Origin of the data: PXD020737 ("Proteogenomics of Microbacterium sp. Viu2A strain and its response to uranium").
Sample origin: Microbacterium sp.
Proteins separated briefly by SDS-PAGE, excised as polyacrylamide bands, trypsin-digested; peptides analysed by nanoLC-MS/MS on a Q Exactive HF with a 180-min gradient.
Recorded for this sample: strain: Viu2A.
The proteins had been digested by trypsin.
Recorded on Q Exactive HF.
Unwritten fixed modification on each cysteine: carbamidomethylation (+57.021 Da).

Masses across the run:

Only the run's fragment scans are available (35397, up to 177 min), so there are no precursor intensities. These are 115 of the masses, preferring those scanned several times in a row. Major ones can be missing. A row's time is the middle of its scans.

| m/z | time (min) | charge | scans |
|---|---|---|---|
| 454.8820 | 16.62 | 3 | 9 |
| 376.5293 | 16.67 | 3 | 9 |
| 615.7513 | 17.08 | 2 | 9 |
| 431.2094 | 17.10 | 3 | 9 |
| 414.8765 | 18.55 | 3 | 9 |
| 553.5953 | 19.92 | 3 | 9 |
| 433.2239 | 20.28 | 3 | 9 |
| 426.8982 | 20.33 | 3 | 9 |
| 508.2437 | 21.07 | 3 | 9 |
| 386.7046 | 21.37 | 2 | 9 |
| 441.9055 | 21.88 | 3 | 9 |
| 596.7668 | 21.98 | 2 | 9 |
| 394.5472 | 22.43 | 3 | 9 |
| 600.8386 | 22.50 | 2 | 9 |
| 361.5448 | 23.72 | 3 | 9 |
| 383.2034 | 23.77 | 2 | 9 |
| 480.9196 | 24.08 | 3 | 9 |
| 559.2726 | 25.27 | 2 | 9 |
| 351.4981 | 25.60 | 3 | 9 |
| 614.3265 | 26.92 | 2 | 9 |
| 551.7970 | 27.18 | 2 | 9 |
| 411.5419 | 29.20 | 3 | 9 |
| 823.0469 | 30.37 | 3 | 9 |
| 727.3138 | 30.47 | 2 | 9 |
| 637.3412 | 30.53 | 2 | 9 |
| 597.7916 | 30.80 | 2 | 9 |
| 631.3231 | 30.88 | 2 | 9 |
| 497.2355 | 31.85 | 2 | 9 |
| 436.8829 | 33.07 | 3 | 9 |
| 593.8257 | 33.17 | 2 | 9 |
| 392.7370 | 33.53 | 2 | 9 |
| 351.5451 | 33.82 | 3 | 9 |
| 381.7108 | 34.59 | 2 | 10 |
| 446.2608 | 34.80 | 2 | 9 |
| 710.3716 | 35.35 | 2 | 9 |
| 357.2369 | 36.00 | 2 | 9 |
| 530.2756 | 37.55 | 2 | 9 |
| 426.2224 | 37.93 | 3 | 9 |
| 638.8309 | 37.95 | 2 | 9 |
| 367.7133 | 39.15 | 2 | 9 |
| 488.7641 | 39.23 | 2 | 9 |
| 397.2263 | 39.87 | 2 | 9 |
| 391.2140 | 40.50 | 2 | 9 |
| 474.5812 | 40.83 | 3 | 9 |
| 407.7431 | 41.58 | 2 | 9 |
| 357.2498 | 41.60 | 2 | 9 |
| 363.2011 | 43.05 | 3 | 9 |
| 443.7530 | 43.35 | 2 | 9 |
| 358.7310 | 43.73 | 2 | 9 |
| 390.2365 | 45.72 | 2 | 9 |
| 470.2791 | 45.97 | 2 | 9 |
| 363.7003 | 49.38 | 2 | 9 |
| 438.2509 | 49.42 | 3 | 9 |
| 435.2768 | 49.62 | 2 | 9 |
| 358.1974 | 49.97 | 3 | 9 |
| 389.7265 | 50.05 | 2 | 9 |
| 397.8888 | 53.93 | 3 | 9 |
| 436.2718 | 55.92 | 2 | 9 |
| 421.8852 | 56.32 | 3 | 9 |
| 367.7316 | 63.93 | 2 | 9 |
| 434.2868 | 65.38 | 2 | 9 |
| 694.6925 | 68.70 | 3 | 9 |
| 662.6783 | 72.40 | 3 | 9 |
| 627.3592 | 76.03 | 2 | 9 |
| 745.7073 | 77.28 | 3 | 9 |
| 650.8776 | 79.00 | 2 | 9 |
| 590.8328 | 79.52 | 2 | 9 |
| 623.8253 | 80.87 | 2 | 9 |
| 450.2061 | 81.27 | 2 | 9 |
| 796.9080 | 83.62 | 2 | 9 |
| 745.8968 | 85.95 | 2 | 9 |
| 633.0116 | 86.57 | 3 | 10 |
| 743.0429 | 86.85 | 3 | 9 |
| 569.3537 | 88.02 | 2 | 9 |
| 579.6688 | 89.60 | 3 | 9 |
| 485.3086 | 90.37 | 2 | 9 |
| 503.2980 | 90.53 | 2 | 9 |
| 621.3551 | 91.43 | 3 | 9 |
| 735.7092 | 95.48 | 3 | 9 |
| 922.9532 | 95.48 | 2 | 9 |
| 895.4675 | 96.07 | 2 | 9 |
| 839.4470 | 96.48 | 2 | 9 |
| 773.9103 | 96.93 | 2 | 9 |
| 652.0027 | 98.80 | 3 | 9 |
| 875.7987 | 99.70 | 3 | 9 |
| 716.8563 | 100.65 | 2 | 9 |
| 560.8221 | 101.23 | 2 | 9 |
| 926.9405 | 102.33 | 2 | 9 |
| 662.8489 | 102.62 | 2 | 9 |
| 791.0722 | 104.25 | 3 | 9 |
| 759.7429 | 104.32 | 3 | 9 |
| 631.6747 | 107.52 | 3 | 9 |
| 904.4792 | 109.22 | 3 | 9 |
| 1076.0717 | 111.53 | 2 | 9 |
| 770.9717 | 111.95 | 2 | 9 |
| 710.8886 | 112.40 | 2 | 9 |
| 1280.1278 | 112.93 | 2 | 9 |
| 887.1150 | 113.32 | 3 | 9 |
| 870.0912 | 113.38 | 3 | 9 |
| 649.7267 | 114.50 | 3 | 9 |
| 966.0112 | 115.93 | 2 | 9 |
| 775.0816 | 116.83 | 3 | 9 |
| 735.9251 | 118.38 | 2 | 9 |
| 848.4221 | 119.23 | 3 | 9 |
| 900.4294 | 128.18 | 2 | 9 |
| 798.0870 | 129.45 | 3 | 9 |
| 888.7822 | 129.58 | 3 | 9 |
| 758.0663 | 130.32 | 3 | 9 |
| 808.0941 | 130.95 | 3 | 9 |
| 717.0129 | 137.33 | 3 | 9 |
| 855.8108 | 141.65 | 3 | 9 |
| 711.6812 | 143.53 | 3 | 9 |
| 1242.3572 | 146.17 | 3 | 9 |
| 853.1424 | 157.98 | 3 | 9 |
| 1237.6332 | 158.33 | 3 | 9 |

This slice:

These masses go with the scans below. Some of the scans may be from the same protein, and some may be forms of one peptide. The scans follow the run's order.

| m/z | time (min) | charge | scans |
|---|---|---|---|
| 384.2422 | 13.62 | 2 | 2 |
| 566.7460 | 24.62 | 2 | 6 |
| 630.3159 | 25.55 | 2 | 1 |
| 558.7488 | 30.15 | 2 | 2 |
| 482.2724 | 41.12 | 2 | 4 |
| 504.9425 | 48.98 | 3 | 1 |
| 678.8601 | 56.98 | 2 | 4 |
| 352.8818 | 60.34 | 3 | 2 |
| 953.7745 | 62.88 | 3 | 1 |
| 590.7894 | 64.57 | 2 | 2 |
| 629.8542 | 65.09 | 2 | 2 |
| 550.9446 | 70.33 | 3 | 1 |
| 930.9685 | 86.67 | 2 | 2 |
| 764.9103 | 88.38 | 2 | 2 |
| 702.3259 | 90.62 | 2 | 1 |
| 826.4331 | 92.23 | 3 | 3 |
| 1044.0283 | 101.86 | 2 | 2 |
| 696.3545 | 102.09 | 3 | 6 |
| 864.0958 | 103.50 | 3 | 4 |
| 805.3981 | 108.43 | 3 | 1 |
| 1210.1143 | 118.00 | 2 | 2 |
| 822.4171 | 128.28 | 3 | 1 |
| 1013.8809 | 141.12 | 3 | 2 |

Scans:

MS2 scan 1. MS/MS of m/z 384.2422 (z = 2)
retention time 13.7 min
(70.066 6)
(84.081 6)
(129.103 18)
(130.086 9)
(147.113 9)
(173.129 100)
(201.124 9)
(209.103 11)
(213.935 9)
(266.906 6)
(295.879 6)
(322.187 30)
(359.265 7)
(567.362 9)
Assigned peaks:
- y1 +K, 147.113
- y3 +LV, 359.265
- y5 +AH, 567.362
- b2 +TV, 201.124
- y1-18, 129.103
- y1-17, 130.086
- a2, 173.129
- int AH, 209.103
- int AHL, 322.187
- imm. K-17, 84.081
Candidate sequences:
1) TVAHLVK 0.95

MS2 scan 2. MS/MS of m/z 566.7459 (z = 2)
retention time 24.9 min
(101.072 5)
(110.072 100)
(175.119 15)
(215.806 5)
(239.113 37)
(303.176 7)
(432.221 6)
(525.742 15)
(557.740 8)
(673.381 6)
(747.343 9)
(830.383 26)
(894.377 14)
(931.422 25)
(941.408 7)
Assigned peaks:
- y1 +R, 175.119
- y3 +GA, 303.176
- y4 +E, 432.221
- y6 +WE, 747.343
- y7 +M(ox), 894.377
- b2 +HT, 239.113
- y7-64, 830.383
- y8-64, 931.422
- p-18^2+, 557.740
- imm. H, 110.072
Candidate sequences:
1) HTM(ox)WEEGAR 0.99

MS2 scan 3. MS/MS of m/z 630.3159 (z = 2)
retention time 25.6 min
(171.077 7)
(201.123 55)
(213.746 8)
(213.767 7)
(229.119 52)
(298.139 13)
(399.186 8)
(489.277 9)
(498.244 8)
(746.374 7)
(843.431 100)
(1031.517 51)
Assigned peaks:
- y5, 489.277
- y8 +DAA, 746.374
- y9 +P, 843.431
- y11 +ST, 1031.517
- b2 +VE, 229.119
- b3-18, 298.139
- b4-18, 399.186
- a2, 201.123
Candidate sequences:
1) VESTPDAAAAATR 0.90

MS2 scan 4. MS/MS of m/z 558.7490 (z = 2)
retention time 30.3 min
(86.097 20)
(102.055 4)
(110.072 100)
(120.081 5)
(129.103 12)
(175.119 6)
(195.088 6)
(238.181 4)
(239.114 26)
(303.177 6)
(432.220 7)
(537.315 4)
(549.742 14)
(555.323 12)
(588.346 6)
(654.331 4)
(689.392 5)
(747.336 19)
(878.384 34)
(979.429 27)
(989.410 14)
Against scan 2, this peptide measures about 15.99 Da lighter. The peaks in common include that scan's b2, y1, y3, y4 and y6. Shifted by that mass: scan 2's y7 to 878.384.
Assigned peaks:
- y1 +R, 175.119
- y3 +GA, 303.177
- y4 +E, 432.220
- y6 +WE, 747.336
- y7 +M, 878.384
- y8 +T, 979.429
- b2 +HT, 239.114
- p-18^2+, 549.742
- imm. E, 102.055
- imm. H, 110.072
Candidate sequences:
1) HTMWEEGAR 0.99

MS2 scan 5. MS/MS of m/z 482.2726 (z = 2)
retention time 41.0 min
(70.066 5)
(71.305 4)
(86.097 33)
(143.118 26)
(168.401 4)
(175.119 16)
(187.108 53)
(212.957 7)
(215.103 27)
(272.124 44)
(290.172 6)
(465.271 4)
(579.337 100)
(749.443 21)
Assigned peaks:
- y1 +R, 175.119
- y5, 579.337
- y5^2+, 290.172
- y7 +GI, 749.443
- b2 +DV, 215.103
- b3 +G, 272.124
- a2, 187.108
- imm. P, 70.066
- imm. L/I, 86.097
Candidate sequences:
1) DVGIPGHLR 0.99

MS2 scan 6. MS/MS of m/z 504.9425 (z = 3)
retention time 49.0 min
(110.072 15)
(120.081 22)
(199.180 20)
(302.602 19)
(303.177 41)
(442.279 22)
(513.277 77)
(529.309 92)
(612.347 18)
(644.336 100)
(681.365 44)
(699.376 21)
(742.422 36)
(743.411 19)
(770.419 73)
Assigned peaks:
- y4, 442.279
- y5 +S, 529.309
- y6 +D, 644.336
- y7 +V, 743.411
- b5, 513.277
- b6 +V, 612.347
- b7 +S, 699.376
- b8 +A, 770.419
- b7-18, 681.365
- a8, 742.422
Candidate sequences:
1) RIAGDVSAVDSPIGR 0.99

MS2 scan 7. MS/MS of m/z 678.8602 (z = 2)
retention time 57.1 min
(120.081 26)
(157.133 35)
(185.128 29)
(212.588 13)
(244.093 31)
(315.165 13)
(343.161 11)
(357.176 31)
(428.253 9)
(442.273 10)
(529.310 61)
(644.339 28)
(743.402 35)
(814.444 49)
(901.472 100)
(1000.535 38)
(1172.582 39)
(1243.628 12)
Against scan 6, the neutral mass is about 156.10 Da lighter. Shared peaks include scan 6's y4, y5, y6 and y7. Moved by the same mass: that scan's b5 to 357.176 (b4 here).
Assigned peaks:
- y4, 442.273
- y5 +S, 529.310
- y6 +D, 644.339
- y7 +V, 743.402
- y8 +A, 814.444
- y9 +S, 901.472
- y10 +V, 1000.535
- y12 +GD, 1172.582
- y13 +A, 1243.628
- b2 +IA, 185.128
- b4 +GD, 357.176
- a2, 157.133
- int AGD, 244.093
- int AGDV, 343.161
Candidate sequences:
1) IAGDVSAVDSPIGR 0.99

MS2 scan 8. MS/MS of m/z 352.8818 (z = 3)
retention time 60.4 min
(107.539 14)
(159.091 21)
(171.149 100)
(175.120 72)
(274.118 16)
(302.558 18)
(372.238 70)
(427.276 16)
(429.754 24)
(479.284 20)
Assigned peaks:
- y1 +R, 175.120
- y5^2+, 372.238
- y6^2+ +D, 429.754
- y7^2+ +V, 479.284
- y3-17, 427.276
- a2, 171.149
- imm. W, 159.091
Candidate sequences:
1) VVDWIIRR 0.99

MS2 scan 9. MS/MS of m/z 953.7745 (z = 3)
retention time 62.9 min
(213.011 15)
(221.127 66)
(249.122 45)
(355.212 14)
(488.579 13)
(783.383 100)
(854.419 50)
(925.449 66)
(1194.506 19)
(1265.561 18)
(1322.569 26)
Assigned peaks:
- y3 +HAK, 355.212
- y7, 783.383
- y8 +A, 854.419
- y9 +A, 925.449
- b2 +TF, 249.122
- b10, 1194.506
- b11 +A, 1265.561
- b12 +G, 1322.569
- a2, 221.127
Candidate sequences:
1) TFISSEREEDAGPTNNWAAPAEMHAK 0.90

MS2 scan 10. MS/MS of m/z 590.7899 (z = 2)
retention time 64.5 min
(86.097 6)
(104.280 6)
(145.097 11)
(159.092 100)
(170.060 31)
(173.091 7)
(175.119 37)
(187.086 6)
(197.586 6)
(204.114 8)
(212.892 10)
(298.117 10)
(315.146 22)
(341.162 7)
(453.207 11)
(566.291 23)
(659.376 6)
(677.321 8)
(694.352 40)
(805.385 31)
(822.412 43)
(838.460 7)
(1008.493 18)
Assigned peaks:
- y1 +R, 175.119
- y3 +YD, 453.207
- y4 +L, 566.291
- y5 +Q, 694.352
- y6 +Q, 822.412
- y7 +W, 1008.493
- b2 +AT, 173.091
- y5-17, 677.321
- y6-17, 805.385
- b3-18, 341.162
- a2, 145.097
- int WQ, 315.146
- imm. L/I, 86.097
- imm. W, 159.092
Candidate sequences:
1) ATWQQLYDR 0.99

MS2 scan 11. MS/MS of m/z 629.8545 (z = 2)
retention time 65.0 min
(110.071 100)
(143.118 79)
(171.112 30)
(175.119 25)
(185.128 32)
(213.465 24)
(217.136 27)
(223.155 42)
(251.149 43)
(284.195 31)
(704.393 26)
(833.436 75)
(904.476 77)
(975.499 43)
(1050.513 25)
Assigned peaks:
- y1 +R, 175.119
- y6, 704.393
- y7 +E, 833.436
- y8 +A, 904.476
- y9 +A, 975.499
- b2 +AV, 171.112
- b3 +I, 284.195
- a2, 143.118
- int IA, 185.128
Candidate sequences:
1) AVIAAEIVETSR 0.99

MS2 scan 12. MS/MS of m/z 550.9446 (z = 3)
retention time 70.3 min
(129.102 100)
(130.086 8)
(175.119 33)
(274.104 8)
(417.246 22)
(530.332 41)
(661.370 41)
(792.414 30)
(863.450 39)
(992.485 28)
Assigned peaks:
- y1 +R, 175.119
- y3 +LE, 417.246
- y4 +L, 530.332
- y5 +M, 661.370
- y6 +M, 792.414
- y7 +A, 863.450
- y8 +E, 992.485
- int SDA, 274.104
Candidate sequences:
1) KSDAEKEAMMLLER 0.99

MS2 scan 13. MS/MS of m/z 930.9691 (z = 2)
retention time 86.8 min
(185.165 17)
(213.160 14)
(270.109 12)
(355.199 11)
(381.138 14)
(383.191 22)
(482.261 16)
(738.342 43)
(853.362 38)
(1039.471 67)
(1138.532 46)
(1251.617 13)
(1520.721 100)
Assigned peaks:
- y6, 738.342
- y7 +D, 853.362
- y9 +SV, 1039.471
- y10 +V, 1138.532
- y11 +I, 1251.617
- y14 +PGD, 1520.721
- b2 +VL, 213.160
- a2, 185.165
- int PGD, 270.109
- int PGDI, 383.191
- int PGDIV, 482.261
Candidate sequences:
1) VLQPGDIVSVDCGAQFR 0.90

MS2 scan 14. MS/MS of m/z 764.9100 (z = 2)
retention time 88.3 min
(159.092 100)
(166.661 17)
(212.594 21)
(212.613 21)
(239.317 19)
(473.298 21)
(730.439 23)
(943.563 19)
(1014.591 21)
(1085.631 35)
Assigned peaks:
- y8, 730.439
- y10 +NV, 943.563
- y11 +A, 1014.591
- y12 +A, 1085.631
- imm. W, 159.092
Candidate sequences:
1) ADAWAANVTGVAALAK 0.90

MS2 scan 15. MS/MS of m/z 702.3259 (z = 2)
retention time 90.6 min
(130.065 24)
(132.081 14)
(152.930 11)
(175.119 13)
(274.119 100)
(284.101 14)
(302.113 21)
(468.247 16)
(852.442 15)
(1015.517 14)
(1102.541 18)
Assigned peaks:
- y4, 468.247
- y8, 852.442
- y9 +Y, 1015.517
- y10 +S, 1102.541
- b2 +DW, 302.113
- b2-18, 284.101
- a2, 274.119
Candidate sequences:
1) DWSYDGIVAYSK 0.90

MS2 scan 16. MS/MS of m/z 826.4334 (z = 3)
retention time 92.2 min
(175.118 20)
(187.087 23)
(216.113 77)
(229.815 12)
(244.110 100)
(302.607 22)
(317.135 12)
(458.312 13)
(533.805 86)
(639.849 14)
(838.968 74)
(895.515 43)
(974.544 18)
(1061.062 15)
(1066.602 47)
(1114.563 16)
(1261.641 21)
Assigned peaks:
- y1 +R, 175.118
- y4 +LVA, 458.312
- y9, 1066.602
- y9^2+, 533.805
- y11^2+ +PD, 639.849
- y15^2+, 838.968
- y16^2+ +I, 895.515
- y18^2+ +SA, 974.544
- b2 +GW, 244.110
- y11-17, 1261.641
- a2, 216.113
Candidate sequences:
1) GWNGDSAITVVVPDPERPELVAR 0.90

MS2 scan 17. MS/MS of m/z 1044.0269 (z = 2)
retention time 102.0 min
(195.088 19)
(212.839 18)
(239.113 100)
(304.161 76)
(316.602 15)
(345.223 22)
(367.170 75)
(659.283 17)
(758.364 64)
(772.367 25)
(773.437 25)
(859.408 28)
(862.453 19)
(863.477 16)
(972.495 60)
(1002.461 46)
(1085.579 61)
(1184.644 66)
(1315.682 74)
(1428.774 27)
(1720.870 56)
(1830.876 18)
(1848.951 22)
Assigned peaks:
- y2 +ER, 304.161
- y6, 758.364
- y7 +T, 859.408
- y8 +L, 972.495
- y9 +I, 1085.579
- y10 +V, 1184.644
- y11 +M, 1315.682
- y12 +L, 1428.774
- y14 +YE, 1720.870
- y15 +Q, 1848.951
- b2 +TH, 239.113
- b3 +Q, 367.170
- b5 +YE, 659.283
- b6 +L, 772.367
- b8 +MV, 1002.461
Candidate sequences:
1) THQYELMVILTPEIDER 0.99

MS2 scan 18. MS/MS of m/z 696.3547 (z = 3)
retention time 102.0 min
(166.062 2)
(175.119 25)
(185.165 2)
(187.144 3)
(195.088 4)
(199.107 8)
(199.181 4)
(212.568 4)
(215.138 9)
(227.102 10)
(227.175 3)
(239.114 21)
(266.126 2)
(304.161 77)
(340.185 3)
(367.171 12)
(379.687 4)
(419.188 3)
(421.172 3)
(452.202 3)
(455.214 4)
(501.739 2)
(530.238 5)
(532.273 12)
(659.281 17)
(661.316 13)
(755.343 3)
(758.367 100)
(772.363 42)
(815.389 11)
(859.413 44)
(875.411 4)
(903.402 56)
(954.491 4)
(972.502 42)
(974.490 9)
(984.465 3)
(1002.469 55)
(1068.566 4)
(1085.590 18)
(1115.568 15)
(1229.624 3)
The same neutral mass as scan 17, at another charge and at about the same time. Shared peaks include scan 17's b5, b6, b8, y2, y6, y7, y8 and y9.
Assigned peaks:
- y1 +R, 175.119
- y2 +E, 304.161
- y3 +D, 419.188
- y4 +I, 532.273
- y5 +E, 661.316
- y6 +P, 758.367
- y6^2+, 379.687
- y7 +T, 859.413
- y8 +L, 972.502
- y9 +I, 1085.590
- b2 +TH, 239.114
- b3 +Q, 367.171
- b4 +Y, 530.238
- b5 +E, 659.281
- b6 +L, 772.363
- b7 +M, 903.402
- b7^2+, 452.202
- b8 +V, 1002.469
- b8^2+, 501.739
- y8-18, 954.491
- y9-17, 1068.566
- b8-18, 984.465
- a7, 875.411
- int LT-28, 187.144
- int TP, 199.107
- int IL-28, 199.181
- int LT, 215.138
- int PE, 227.102
- int IL, 227.175
- int HQ, 266.126
- int PEI, 340.185
- int QYE, 421.172
- int PEID, 455.214
Candidate sequences:
1) THQYELMVILTPEIDER 0.99

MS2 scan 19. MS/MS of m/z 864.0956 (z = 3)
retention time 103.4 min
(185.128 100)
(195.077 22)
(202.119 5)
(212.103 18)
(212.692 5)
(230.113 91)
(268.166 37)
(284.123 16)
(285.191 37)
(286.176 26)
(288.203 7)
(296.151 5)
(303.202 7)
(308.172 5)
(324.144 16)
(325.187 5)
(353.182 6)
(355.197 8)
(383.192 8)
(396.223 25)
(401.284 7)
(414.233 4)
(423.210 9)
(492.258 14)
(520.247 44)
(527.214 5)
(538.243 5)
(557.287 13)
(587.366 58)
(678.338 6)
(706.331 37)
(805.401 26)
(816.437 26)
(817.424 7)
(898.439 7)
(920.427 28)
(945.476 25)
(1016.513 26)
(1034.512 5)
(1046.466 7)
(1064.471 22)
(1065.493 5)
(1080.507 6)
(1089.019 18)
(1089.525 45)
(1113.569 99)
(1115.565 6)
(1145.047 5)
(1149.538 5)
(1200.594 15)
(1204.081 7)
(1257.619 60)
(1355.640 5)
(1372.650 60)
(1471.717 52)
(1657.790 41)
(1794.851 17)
Assigned peaks:
- y2 +LR, 288.203
- y3 +L, 401.284
- y4 +W, 587.366
- y6 +ND, 816.437
- y7 +E, 945.476
- y8 +A, 1016.513
- y9 +P, 1113.569
- y9^2+, 557.287
- y10 +S, 1200.594
- y11 +G, 1257.619
- y12 +D, 1372.650
- y13 +V, 1471.717
- y14 +W, 1657.790
- y15 +H, 1794.851
- y19^2+, 1089.019
- b2 +AL, 185.128
- b3 +T, 286.176
- b4 +Q, 414.233
- y19-17^2+, 1080.507
- b3-18, 268.166
- b4-18, 396.223
- int TQ-28, 202.119
- int TQ-18, 212.103
- int TQ, 230.113
- int PDA, 284.123
- int HW-28, 296.151
- int AVH, 308.172
- int HW, 324.144
- int PDAV, 383.192
- int VHW, 423.210
- int PDAVH, 520.247
- int HWVD, 538.243
- int PDAVHW, 706.331
- y19^2+ isotope, 1089.525
Candidate sequences:
1) ALTQPDAVHWVDGSPAENDWLLR 0.99

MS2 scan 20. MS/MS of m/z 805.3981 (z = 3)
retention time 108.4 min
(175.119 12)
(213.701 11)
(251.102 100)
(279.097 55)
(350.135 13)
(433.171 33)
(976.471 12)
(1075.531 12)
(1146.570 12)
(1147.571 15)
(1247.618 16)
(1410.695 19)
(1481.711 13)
Assigned peaks:
- y1 +R, 175.119
- y9, 976.471
- y10 +V, 1075.531
- y11 +A, 1146.570
- y12 +T, 1247.618
- y13 +Y, 1410.695
- y14 +A, 1481.711
- b2 +DY, 279.097
- b3 +A, 350.135
- b4-18, 433.171
- a2, 251.102
- y11 isotope, 1147.571
Candidate sequences:
1) DYATIINAAAYTAVDKAETAEGR 0.90

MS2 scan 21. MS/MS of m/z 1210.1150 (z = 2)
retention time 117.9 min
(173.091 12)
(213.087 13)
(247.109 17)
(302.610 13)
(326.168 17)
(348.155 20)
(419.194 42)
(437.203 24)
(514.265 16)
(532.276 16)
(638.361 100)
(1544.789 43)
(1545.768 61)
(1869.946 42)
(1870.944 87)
Assigned peaks:
- y6, 638.361
- y14, 1544.789
- y17 +PDL, 1869.946
- b2 +AT, 173.091
- b4 +YT, 437.203
- b4-18, 419.194
- b5-18, 532.276
- int PD, 213.087
- int LPD, 326.168
- y17 isotope, 1870.944
Candidate sequences:
1) ATYTLPDLPYDFAALEPHISGK 0.60
2) none of these 0.40

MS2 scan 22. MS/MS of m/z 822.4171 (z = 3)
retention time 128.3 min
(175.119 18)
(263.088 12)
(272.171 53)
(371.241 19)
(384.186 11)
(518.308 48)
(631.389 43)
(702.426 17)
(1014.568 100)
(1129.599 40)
Assigned peaks:
- y1 +R, 175.119
- y2 +P, 272.171
- y3 +V, 371.241
- y4 +F, 518.308
- y5 +I, 631.389
- y6 +A, 702.426
- y9 +PSQ, 1014.568
- y10 +D, 1129.599
- int PSQA, 384.186
Candidate sequences:
1) EGPSFGTVFTAEIDPSQAIFVPR 0.90

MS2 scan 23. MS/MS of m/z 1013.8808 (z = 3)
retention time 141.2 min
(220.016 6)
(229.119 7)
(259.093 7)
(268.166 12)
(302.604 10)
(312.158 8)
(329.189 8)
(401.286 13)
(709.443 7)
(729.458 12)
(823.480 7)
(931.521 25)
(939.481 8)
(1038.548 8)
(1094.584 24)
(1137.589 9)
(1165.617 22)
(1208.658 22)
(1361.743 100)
Assigned peaks:
- y3 +LIR, 401.286
- y7, 729.458
- y9 +SD, 931.521
- y10 +Y, 1094.584
- y11 +A, 1165.617
- y13 +PV, 1361.743
- b10, 939.481
- b11 +V, 1038.548
- b13 +VA, 1208.658
- int EV, 229.119
- int EE, 259.093
- int PVA, 268.166
Candidate sequences:
1) LAGADPATIEVVAVEELPVAYSDGTAVLIR 0.90

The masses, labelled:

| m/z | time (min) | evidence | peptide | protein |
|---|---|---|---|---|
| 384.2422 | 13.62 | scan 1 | TVAHLVK | rpmD |
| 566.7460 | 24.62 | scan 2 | HTM(ox)WEEGAR | Cytochrome bc1 complex Rieske iron-sulfur subunit (A0AAD3X840) |
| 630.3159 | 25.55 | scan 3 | VESTPDAAAAATR | hrpA |
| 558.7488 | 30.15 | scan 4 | HTMWEEGAR | Cytochrome bc1 complex Rieske iron-sulfur subunit (A0AAD3X840) |
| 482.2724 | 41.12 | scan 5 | DVGIPGHLR | Histidinol-phosphate transaminase (A0ACD4B9I5) |
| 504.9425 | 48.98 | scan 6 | RIAGDVSAVDSPIGR | pckG |
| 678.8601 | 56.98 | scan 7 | IAGDVSAVDSPIGR | pckG |
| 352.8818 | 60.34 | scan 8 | VVDWIIRR | pckG |
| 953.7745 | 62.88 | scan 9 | TFISSEREEDAGPTNNWAAPAEMHAK | pckG |
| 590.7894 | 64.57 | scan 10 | ATWQQLYDR | Histidinol-phosphate transaminase (A0ACD4B9I5) |
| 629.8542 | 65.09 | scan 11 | AVIAAEIVETSR | hrpA |
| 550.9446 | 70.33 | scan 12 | KSDAEKEAMMLLER | gluA |
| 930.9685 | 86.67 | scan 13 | VLQPGDIVSVDCGAQFR | Methionine aminopeptidase (A0A4Y4B157) |
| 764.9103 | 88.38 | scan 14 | ADAWAANVTGVAALAK | Bifunctional dTDP-4-dehydrorhamnose 3,5-epimerase family protein/NAD(P)-dependent oxidoreductase (A0ACD4B2H5) |
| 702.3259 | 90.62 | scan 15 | DWSYDGIVAYSK | Cytochrome bc1 complex Rieske iron-sulfur subunit (A0AAD3X840) |
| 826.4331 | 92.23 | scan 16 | GWNGDSAITVVVPDPERPELVAR | Methionine aminopeptidase (A0A4Y4B157) |
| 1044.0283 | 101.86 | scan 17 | THQYELMVILTPEIDER | rpsF |
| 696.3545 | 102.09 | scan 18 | THQYELMVILTPEIDER | rpsF |
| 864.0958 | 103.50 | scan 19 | ALTQPDAVHWVDGSPAENDWLLR | pckG |
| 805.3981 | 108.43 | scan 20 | DYATIINAAAYTAVDKAETAEGR | Bifunctional dTDP-4-dehydrorhamnose 3,5-epimerase family protein/NAD(P)-dependent oxidoreductase (A0ACD4B2H5) |
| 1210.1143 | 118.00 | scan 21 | ATYTLPDLPYDFAALEPHISGK (uncertain) | Superoxide dismutase (A0ACD4B9N3), if the peptide is right |
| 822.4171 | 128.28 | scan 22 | EGPSFGTVFTAEIDPSQAIFVPR | Bifunctional dTDP-4-dehydrorhamnose 3,5-epimerase family protein/NAD(P)-dependent oxidoreductase (A0ACD4B2H5) |
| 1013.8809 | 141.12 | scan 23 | LAGADPATIEVVAVEELPVAYSDGTAVLIR | Hydantoinase/oxoprolinase family protein (A0ACD4B727) |

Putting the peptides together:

- Scans 2, 4 and 15: 2 peptides of Cytochrome bc1 complex Rieske iron-sulfur subunit (F6W70_10195, A0AAD3X840, Microbacterium maritypicum). These scans cover residues 199-207 and 271-282 of its 358 residues.
- Scans 3 and 11: 2 peptides of ATP-dependent RNA helicase HrpA (hrpA, A0AAJ5SFE4, Microbacterium maritypicum). These scans cover residues 645-656 and 1071-1083 of its 1316 residues.
- Scans 5 and 10: 2 peptides of Histidinol-phosphate transaminase (NMQ05_06555, A0ACD4B9I5, Microbacterium maritypicum). These scans cover residues 316-324 and 330-338 of its 361 residues.
- Scans 6, 7, 8, 9 and 19: 5 peptides of Phosphoenolpyruvate carboxykinase [GTP] (pckG, A0AAD3X5A3, Microbacterium maritypicum). These scans cover residues 43-65, 101-126 and 533-554 of its 620 residues.
- Scans 13 and 16: 2 peptides of Methionine aminopeptidase (map_1, A0A4Y4B157, Microbacterium maritypicum). These scans cover residues 87-126 of its 283 residues.
- Scans 14, 20 and 22: 3 peptides of Bifunctional dTDP-4-dehydrorhamnose 3,5-epimerase family protein/NAD(P)-dependent oxidoreductase (NMQ05_11505, A0ACD4B2H5, Microbacterium maritypicum). These scans cover residues 94-116 and 235-273 of its 469 residues.